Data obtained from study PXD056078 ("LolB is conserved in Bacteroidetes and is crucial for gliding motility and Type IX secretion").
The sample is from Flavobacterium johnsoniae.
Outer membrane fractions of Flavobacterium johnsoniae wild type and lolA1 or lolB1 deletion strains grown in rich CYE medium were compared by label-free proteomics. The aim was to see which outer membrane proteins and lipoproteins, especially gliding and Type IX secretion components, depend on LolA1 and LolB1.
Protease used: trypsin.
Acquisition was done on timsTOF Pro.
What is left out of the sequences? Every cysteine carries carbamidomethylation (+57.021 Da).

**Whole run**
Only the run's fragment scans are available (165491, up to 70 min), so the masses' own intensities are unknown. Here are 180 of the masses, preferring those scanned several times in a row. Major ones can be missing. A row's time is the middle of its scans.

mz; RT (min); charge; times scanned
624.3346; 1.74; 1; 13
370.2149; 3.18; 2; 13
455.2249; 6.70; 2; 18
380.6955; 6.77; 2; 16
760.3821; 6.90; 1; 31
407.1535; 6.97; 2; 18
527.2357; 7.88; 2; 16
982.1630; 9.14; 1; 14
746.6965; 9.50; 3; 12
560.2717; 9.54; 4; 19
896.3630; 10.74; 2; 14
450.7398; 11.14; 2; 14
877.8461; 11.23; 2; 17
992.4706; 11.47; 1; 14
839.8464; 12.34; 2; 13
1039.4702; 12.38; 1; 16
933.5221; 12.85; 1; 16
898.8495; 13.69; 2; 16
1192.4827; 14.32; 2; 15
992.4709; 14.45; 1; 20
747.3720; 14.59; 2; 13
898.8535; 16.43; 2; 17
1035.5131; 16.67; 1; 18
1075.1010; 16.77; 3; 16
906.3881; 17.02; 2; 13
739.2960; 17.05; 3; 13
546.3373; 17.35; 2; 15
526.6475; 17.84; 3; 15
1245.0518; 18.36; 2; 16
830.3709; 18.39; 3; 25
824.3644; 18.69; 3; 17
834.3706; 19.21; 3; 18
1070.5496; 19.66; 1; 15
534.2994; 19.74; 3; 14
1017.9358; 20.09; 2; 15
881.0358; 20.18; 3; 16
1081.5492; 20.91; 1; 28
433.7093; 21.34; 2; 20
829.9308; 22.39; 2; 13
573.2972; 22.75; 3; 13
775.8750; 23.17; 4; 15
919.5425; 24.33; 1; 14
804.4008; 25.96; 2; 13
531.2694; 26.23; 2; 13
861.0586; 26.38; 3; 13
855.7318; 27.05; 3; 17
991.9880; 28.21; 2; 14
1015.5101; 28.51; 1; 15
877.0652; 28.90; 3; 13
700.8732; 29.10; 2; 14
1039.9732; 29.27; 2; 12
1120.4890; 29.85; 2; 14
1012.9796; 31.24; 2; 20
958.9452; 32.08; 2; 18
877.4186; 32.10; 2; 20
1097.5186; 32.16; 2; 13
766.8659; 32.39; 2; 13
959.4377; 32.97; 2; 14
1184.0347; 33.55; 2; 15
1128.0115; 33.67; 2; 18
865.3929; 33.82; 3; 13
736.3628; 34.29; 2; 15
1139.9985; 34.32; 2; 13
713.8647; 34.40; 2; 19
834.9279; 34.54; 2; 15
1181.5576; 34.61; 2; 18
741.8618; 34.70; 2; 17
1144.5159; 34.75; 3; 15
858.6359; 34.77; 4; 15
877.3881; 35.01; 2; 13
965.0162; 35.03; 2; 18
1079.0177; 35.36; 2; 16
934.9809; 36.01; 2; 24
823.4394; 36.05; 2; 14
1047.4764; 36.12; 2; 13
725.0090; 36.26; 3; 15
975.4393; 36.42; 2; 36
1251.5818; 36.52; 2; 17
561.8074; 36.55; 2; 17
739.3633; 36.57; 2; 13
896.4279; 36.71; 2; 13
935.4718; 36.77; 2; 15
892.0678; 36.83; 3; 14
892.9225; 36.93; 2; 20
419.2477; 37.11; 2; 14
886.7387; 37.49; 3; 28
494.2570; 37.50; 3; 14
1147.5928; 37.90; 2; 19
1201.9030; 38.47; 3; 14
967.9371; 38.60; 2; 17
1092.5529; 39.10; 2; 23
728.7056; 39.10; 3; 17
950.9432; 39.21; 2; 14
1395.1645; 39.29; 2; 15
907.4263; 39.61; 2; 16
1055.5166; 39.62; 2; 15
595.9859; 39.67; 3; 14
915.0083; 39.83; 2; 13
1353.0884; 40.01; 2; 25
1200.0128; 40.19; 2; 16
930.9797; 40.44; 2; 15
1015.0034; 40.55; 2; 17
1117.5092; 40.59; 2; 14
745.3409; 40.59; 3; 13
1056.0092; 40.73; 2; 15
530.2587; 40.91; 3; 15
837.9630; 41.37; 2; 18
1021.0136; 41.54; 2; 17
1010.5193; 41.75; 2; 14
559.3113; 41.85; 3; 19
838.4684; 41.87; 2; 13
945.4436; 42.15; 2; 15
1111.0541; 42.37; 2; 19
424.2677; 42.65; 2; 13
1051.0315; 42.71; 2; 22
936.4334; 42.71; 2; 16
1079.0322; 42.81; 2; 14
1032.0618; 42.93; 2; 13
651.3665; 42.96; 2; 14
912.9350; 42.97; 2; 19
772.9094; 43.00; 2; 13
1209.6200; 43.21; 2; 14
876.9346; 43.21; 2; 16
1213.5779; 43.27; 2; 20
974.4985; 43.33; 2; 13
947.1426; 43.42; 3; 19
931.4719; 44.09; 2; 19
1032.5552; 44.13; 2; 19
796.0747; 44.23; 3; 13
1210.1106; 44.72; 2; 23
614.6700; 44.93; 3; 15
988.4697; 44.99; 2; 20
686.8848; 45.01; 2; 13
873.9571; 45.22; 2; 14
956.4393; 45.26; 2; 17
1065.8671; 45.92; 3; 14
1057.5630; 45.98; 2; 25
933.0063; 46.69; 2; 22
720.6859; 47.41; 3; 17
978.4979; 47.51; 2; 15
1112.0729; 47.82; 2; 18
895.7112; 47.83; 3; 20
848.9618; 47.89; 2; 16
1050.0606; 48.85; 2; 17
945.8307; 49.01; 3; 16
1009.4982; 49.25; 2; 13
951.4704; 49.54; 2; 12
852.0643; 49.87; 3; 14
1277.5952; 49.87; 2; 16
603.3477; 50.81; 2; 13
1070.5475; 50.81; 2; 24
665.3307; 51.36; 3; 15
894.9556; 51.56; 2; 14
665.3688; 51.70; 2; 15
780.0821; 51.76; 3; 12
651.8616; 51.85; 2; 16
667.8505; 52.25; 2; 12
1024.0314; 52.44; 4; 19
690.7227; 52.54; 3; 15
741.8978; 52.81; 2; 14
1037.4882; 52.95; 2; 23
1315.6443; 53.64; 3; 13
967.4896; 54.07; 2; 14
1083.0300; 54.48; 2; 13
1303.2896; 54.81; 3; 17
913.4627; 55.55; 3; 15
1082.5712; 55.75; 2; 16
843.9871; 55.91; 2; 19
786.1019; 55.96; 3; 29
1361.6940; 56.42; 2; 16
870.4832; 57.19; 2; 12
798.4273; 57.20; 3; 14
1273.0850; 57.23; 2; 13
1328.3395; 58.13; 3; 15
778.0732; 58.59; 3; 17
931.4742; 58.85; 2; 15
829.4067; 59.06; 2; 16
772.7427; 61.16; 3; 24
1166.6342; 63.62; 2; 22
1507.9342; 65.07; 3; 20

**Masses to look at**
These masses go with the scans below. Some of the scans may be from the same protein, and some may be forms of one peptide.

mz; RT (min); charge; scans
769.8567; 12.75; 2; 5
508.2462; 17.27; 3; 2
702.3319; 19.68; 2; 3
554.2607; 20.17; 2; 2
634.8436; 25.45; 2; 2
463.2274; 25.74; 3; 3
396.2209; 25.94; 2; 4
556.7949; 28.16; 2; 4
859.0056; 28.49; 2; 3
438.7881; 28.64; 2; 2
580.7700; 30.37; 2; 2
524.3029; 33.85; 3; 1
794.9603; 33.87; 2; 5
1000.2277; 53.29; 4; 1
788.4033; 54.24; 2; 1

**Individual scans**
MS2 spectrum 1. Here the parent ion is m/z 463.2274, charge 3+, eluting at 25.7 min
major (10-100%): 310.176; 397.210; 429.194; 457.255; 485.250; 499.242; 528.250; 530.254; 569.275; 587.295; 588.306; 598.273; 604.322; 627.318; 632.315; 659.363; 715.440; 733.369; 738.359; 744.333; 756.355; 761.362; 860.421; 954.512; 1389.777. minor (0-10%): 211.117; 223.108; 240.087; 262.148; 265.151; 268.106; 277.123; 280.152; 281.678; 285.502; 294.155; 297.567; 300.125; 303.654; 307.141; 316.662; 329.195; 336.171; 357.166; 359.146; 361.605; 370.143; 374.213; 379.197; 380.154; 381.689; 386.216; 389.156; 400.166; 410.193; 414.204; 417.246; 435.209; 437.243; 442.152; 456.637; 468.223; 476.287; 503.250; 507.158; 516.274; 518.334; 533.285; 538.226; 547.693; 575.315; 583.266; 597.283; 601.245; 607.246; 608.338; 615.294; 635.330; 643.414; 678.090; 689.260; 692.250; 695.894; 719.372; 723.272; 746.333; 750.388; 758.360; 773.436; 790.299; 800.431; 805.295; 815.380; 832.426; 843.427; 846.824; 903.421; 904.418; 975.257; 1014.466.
Interpretation: AREQFEVMSYK [near certain]
Protein: Small ribosomal subunit protein uS10 (rpsJ, A5FMY2)
Matched peaks: 310.18 y2, 397.21 y3, 528.25 y4, 627.32 y5, 756.36 y6, 903.42 y7, 485.25 b4, 632.32 b5, 316.66 b5++, 761.36 b6, 860.42 b7, 379.20 y3-H2O, 738.36 y6-H2O, 1014.47 y8-NH3, 211.12 b2-NH3, 468.22 b4-NH3, 615.29 b5-NH3, 744.33 b6-NH3, 329.20 a3, 457.26 a4, 604.32 a5, 733.37 a6

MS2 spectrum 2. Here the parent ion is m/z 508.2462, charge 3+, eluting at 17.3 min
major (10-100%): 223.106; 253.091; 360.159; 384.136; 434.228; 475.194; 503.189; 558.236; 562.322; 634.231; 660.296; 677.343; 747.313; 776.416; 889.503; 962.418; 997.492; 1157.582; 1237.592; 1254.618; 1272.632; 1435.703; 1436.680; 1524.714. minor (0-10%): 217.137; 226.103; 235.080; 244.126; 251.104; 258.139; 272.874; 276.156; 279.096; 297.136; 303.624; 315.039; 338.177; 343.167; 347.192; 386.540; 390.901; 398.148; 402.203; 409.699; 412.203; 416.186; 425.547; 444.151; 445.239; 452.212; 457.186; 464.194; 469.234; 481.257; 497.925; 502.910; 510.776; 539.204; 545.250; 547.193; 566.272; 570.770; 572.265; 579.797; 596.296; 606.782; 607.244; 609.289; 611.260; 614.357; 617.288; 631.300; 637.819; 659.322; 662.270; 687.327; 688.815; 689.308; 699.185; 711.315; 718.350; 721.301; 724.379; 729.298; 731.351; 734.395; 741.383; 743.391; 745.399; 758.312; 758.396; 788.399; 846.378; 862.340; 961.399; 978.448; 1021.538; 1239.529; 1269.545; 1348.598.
Interpretation: SYDHMLVDKSAEK [near certain]
Protein: Small ribosomal subunit protein uS10 (rpsJ, A5FMY2)
Matched peaks: 276.16 y2, 347.19 y3, 434.23 y4, 562.32 y5, 677.34 y6, 776.42 y7, 889.50 y8, 510.78 y9++, 1157.58 y10, 386.54 y10+++, 1272.63 y11, 1435.70 y12, 718.35 y12++, 251.10 b2, 503.19 b4, 634.23 b5, 747.31 b6, 846.38 b7, 961.40 b8, 545.25 b9++, 688.82 b12++, 758.40 y7-H2O, 1254.62 y11-H2O, 729.30 b6-H2O, 223.11 a2, 475.19 a4, 279.10 int YD, 384.14 int DHM, 481.26 int HMLV

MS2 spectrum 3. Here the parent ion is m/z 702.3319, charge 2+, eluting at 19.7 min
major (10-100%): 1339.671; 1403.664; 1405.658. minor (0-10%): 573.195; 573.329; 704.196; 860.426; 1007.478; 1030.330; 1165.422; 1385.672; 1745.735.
Interpretation: AREQFEVM[+15.9949]SYK [toss-up]
Protein: Small ribosomal subunit protein uS10 (rpsJ, A5FMY2), if the peptide is right
Matched peaks: 860.43 b7, 1007.48 b8, 1403.66 precursor

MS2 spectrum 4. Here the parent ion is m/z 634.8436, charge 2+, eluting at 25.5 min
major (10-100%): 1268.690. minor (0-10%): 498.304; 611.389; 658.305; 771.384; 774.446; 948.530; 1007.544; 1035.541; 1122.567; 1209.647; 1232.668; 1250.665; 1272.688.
Interpretation: RLIDIYSSSSK [very likely]
Protein: Small ribosomal subunit protein uS10 (rpsJ, A5FMY2)
Matched peaks: 658.31 y6, 771.38 y7, 498.30 b4, 611.39 b5, 774.45 b6, 948.53 b8, 1035.54 b9, 1122.57 b10, 1007.54 a9, 1268.69 precursor

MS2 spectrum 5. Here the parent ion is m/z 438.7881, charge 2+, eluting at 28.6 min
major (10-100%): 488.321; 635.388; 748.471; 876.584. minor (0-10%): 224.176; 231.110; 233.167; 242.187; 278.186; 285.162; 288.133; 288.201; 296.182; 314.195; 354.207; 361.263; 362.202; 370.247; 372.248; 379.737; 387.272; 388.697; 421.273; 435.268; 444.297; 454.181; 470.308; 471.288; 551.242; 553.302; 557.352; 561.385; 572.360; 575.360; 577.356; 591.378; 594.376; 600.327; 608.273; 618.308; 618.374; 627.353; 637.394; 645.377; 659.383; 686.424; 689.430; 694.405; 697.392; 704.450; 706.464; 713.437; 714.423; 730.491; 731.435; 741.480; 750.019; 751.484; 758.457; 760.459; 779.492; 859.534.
Interpretation: KLFTVLR [near certain]
Protein: Small ribosomal subunit protein uS10 (rpsJ, A5FMY2)
Matched peaks: 288.20 y2, 387.27 y3, 488.32 y4, 635.39 y5, 748.47 y6, 242.19 b2, 370.25 y3-NH3, 470.31 y4-H2O, 471.29 y4-NH3, 224.18 b2-H2O, 361.26 a3

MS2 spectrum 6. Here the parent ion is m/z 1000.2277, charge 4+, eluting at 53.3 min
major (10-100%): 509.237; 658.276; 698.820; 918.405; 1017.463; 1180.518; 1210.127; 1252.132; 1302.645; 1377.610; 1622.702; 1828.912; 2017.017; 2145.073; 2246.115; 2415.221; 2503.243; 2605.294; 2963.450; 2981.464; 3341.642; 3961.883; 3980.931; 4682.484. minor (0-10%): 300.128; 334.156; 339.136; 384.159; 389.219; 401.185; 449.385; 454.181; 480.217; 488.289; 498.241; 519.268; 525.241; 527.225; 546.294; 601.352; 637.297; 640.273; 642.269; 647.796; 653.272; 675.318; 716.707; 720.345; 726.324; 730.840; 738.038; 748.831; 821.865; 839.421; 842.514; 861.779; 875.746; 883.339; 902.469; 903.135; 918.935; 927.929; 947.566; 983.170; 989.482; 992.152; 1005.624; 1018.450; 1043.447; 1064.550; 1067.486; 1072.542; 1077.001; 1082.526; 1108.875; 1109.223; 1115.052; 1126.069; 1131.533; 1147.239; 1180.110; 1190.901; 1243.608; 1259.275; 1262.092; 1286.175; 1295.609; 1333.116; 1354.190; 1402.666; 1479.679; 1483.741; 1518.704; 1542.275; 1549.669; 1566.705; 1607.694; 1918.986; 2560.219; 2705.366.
Interpretation: no peptide assigned

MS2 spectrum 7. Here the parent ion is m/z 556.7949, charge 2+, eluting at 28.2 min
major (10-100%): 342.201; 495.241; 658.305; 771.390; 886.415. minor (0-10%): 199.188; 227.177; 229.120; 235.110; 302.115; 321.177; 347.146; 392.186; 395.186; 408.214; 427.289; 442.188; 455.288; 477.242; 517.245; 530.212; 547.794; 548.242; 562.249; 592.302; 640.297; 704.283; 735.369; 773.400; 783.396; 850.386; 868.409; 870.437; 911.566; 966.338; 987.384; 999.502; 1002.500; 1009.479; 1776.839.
Compared with scan 4, this peptide measures about 156.10 Da lighter. The peaks in common include that scan's y6 and y7. Shifted by that mass: scan 4's b4 to 342.20 (b3 here), b5 to 455.29 (b4 here).
Interpretation: LIDIYSSSSK [near certain]
Protein: Small ribosomal subunit protein uS10 (rpsJ, A5FMY2)
Matched peaks: 321.18 y3, 408.21 y4, 495.24 y5, 658.31 y6, 771.39 y7, 886.42 y8, 999.50 y9, 227.18 b2, 342.20 b3, 455.29 b4, 640.30 y6-H2O, 868.41 y8-H2O, 427.29 a4, 547.79 precursor-H2O++, 229.12 int ID

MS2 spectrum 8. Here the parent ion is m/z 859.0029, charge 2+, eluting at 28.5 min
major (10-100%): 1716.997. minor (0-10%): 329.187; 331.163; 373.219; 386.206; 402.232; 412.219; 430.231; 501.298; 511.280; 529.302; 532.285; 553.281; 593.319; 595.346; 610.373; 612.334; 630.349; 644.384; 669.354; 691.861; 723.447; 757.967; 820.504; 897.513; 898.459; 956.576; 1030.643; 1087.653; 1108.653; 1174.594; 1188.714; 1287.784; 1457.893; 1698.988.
Interpretation: TTGAVVTGPIPLPTHKK [near certain]
Protein: Small ribosomal subunit protein uS10 (rpsJ, A5FMY2)
Matched peaks: 610.37 y5, 723.45 y6, 820.50 y7, 1030.64 y9, 1087.65 y10, 1188.71 y11, 1287.78 y12, 644.38 y12++, 1457.89 y14, 757.97 y15++, 331.16 b4, 430.23 b5, 529.30 b6, 630.35 b7, 897.51 b10, 412.22 b5-H2O, 511.28 b6-H2O, 612.33 b7-H2O, 669.35 b8-H2O

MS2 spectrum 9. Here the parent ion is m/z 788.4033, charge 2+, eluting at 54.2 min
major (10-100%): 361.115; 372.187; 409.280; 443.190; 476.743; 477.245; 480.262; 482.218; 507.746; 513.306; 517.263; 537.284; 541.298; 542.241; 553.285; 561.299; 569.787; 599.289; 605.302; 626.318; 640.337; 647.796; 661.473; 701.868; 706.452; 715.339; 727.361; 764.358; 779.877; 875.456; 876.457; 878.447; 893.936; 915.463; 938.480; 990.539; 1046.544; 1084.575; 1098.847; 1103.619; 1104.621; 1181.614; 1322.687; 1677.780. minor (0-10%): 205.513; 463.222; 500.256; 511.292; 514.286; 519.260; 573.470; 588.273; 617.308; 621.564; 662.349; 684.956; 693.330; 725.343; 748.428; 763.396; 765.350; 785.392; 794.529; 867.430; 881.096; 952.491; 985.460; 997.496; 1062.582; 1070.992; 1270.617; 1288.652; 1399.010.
Interpretation: unassigned

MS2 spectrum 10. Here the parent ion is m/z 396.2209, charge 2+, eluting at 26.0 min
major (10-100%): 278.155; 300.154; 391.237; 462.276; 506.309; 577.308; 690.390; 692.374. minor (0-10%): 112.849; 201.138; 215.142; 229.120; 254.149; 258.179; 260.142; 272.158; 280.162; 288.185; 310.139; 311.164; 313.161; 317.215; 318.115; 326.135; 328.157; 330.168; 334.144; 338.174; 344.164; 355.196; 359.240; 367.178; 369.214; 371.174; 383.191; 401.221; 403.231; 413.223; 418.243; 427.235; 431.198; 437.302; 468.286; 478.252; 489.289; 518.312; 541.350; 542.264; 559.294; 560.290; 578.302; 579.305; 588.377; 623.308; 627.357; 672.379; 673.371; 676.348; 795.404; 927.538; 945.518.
Interpretation: TIDALMK [near certain]
Protein: Small ribosomal subunit protein uS10 (rpsJ, A5FMY2)
Matched peaks: 278.16 y2, 391.24 y3, 462.28 y4, 577.31 y5, 690.39 y6, 215.14 b2, 330.17 b3, 260.14 y2-H2O, 559.29 y5-H2O, 672.38 y6-H2O, 673.37 y6-NH3, 383.19 b4-H2O, 229.12 int ID, 431.20 int DALM

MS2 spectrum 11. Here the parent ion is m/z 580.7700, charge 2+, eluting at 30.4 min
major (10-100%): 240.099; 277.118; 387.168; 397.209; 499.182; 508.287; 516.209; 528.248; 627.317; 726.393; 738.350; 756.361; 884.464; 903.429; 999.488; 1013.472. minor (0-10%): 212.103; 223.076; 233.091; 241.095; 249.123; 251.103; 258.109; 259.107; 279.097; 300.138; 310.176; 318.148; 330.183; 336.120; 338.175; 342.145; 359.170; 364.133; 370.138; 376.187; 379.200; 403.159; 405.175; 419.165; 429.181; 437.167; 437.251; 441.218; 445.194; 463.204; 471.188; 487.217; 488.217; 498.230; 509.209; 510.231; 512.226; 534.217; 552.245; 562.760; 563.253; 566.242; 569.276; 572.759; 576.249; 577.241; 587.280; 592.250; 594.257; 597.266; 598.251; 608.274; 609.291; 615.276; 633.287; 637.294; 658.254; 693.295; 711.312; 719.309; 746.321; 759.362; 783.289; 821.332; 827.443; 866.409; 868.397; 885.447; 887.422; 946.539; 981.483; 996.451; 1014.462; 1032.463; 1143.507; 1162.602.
Relative to scan 1, this peptide measures about 227.13 Da lighter. Shared peaks include scan 1's y2, y3, y4, y5, y6 and y7. Shifted by that mass: scan 1's b4 to 258.11 (b2 here), b5 to 405.18 (b3 here), b6 to 534.22 (b4 here), b7 to 633.29 (b5 here).
Interpretation: EQFEVMSYK [near certain]
Protein: Small ribosomal subunit protein uS10 (rpsJ, A5FMY2)
Matched peaks: 310.18 y2, 397.21 y3, 528.25 y4, 627.32 y5, 756.36 y6, 903.43 y7, 258.11 b2, 405.18 b3, 534.22 b4, 633.29 b5, 379.20 y3-H2O, 738.35 y6-H2O, 1013.47 y8-H2O, 1014.46 y8-NH3, 240.10 b2-H2O, 387.17 b3-H2O, 516.21 b4-H2O, 615.28 b5-H2O, 746.32 b6-H2O, 233.09 int SY-H2O, 249.12 int FE-CO, 251.10 int SY, 259.11 int FE-H2O, 277.12 int FE, 300.14 int VMS-H2O, 318.15 int VMS, 376.19 int FEV

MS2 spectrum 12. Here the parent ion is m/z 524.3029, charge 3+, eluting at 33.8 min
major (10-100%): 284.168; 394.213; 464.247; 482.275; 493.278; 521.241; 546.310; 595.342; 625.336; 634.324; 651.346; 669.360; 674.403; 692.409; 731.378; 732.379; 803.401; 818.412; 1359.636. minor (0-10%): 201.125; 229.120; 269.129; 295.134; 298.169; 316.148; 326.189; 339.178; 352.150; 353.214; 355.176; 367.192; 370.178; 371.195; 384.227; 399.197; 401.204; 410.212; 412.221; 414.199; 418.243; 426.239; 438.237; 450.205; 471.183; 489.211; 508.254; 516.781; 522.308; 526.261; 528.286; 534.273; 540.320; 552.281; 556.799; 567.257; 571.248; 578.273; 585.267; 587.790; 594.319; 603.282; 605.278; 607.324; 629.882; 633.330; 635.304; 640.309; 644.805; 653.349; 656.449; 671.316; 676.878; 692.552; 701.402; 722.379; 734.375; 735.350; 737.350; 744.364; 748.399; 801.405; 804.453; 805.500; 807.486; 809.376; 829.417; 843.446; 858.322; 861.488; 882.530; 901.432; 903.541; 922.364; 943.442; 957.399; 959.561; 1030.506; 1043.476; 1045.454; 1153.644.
Interpretation: T[-18.0106]TGAVVTGPIPLPTHK [toss-up] / TT[-18.0106]GAVVTGPIPLPTHK [toss-up]
Protein: Small ribosomal subunit protein uS10 (rpsJ, A5FMY2)
Matched peaks (first sequence): 284.17 y2, 482.28 y4, 692.41 y6, 805.50 y7, 959.56 y9, 629.88 y12++, 412.22 b5, 669.36 b8, 674.40 y6-H2O, 522.31 y10-NH3++, 394.21 b5-H2O, 493.28 b6-H2O, 594.32 b7-H2O, 651.35 b8-H2O, 748.40 b9-H2O, 861.49 b10-H2O, 384.23 a5, 546.31 int PLPTH

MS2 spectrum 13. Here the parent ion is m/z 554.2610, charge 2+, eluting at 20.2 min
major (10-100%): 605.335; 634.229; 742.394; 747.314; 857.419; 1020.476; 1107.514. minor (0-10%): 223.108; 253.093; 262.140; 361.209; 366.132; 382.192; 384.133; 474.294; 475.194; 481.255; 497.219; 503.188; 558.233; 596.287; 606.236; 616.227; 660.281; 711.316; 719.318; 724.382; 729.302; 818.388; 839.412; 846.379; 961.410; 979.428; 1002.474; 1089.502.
Against scan 2, the neutral mass is about 415.21 Da lighter. Recurring here: that scan's b4, b5, b6, b7 and b8. Moved by the same mass: scan 2's y6 to 262.14 (y2 here), y7 to 361.21 (y3 here), y8 to 474.29 (y4 here), y11 to 857.42 (y7 here), y12 to 1020.48 (y8 here).
Interpretation: SYDHMLVDK [near certain]
Protein: Small ribosomal subunit protein uS10 (rpsJ, A5FMY2)
Matched peaks: 262.14 y2, 361.21 y3, 474.29 y4, 605.34 y5, 742.39 y6, 857.42 y7, 1020.48 y8, 366.13 b3, 503.19 b4, 634.23 b5, 747.31 b6, 846.38 b7, 961.41 b8, 724.38 y6-H2O, 839.41 y7-H2O, 1002.47 y8-H2O, 616.23 b5-H2O, 729.30 b6-H2O, 223.11 a2, 475.19 a4, 606.24 a5, 719.32 a6, 818.39 a7, 1107.51 precursor, 253.09 int DH, 382.19 int HML, 384.13 int DHM, 497.22 int DHML

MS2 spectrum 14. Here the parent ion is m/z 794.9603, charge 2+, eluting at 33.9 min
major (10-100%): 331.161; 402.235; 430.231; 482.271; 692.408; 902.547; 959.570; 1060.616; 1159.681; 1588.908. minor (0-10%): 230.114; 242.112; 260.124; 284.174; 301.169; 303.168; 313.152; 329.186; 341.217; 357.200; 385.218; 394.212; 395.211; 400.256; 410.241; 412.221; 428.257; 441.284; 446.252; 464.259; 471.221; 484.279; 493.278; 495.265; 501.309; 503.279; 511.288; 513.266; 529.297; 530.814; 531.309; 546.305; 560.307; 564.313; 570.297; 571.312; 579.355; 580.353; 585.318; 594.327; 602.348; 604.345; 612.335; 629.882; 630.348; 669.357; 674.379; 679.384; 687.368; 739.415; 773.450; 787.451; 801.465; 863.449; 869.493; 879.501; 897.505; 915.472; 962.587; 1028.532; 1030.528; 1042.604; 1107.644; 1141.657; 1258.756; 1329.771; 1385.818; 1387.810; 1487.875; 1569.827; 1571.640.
Compared with scan 8, the neutral mass is about 128.09 Da lighter. Shared peaks include that scan's b4, b5, b6, b7 and b10. Shifted by that mass: scan 8's y7 to 692.41 (y6 here), y9 to 902.55 (y8 here), y10 to 959.57 (y9 here), y11 to 1060.62 (y10 here), y12 to 1159.68 (y11 here).
Interpretation: TTGAVVTGPIPLPTHK [near certain]
Protein: Small ribosomal subunit protein uS10 (rpsJ, A5FMY2)
Matched peaks: 284.17 y2, 385.22 y3, 482.27 y4, 692.41 y6, 902.55 y8, 959.57 y9, 1060.62 y10, 530.81 y10++, 1159.68 y11, 580.35 y11++, 1258.76 y12, 629.88 y12++, 1329.77 y13, 1487.88 y15, 260.12 b3, 331.16 b4, 430.23 b5, 529.30 b6, 630.35 b7, 687.37 b8, 897.51 b10, 1107.64 b12, 464.26 y4-H2O, 1042.60 y10-H2O, 1141.66 y11-H2O, 242.11 b3-H2O, 313.15 b4-H2O, 412.22 b5-H2O, 511.29 b6-H2O, 612.34 b7-H2O, 669.36 b8-H2O, 879.50 b10-H2O, 303.17 a4, 402.24 a5, 602.35 a7, 1588.91 precursor, 230.11 int TGA, 546.31 int PLPTH

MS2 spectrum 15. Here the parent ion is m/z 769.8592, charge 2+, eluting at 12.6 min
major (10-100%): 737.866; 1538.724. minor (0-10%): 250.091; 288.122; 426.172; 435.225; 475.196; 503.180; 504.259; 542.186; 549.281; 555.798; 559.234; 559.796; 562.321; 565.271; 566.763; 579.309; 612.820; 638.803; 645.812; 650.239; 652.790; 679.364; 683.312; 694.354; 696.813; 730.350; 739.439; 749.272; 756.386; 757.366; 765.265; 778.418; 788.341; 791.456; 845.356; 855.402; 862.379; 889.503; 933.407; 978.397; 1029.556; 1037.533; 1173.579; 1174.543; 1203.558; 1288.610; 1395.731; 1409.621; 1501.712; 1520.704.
Against scan 2, this peptide measures about 15.99 Da heavier. The peaks in common include that scan's b4, y5 and y8. Moved by the same mass, divided by the ion's charge: that scan's b7 to 862.38, b12++ to 696.81, y10 to 1173.58, y11 to 1288.61.
Interpretation: SYDHM[+15.9949]LVDKSAEK [very likely]
Protein: Small ribosomal subunit protein uS10 (rpsJ, A5FMY2)
Matched peaks: 562.32 y5, 889.50 y8, 1173.58 y10, 1288.61 y11, 503.18 b4, 862.38 b7, 696.81 b12++, 1174.54 b10-H2O, 475.20 a4, 737.87 precursor-CH4SO++, 1538.72 precursor

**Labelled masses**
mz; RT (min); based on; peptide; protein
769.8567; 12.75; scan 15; SYDHM[+15.9949]LVDKSAEK; rpsJ
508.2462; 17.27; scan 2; SYDHMLVDKSAEK; rpsJ
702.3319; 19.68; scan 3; AREQFEVM[+15.9949]SYK (uncertain); rpsJ, if the peptide is right
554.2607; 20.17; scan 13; SYDHMLVDK; rpsJ
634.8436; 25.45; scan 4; RLIDIYSSSSK; rpsJ
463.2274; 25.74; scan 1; AREQFEVMSYK; rpsJ
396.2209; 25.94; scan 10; TIDALMK; rpsJ
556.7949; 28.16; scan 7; LIDIYSSSSK; rpsJ
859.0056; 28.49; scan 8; TTGAVVTGPIPLPTHKK; rpsJ
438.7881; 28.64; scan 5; KLFTVLR; rpsJ
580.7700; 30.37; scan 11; EQFEVMSYK; rpsJ
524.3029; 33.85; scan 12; T[-18.0106]TGAVVTGPIPLPTHK (site uncertain); rpsJ
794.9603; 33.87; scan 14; TTGAVVTGPIPLPTHK; rpsJ
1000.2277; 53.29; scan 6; unknown; -
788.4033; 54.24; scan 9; unknown; -

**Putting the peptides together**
- Scans 1, 2, 4, 5, 7, 8, 10, 11, 12, 13, 14 and 15: 10 peptides of Small ribosomal subunit protein uS10 (rpsJ, A5FMY2). These scans cover residues 11-23, 30-52 and 60-88 of its 101 residues. Scan 3 may belong here too.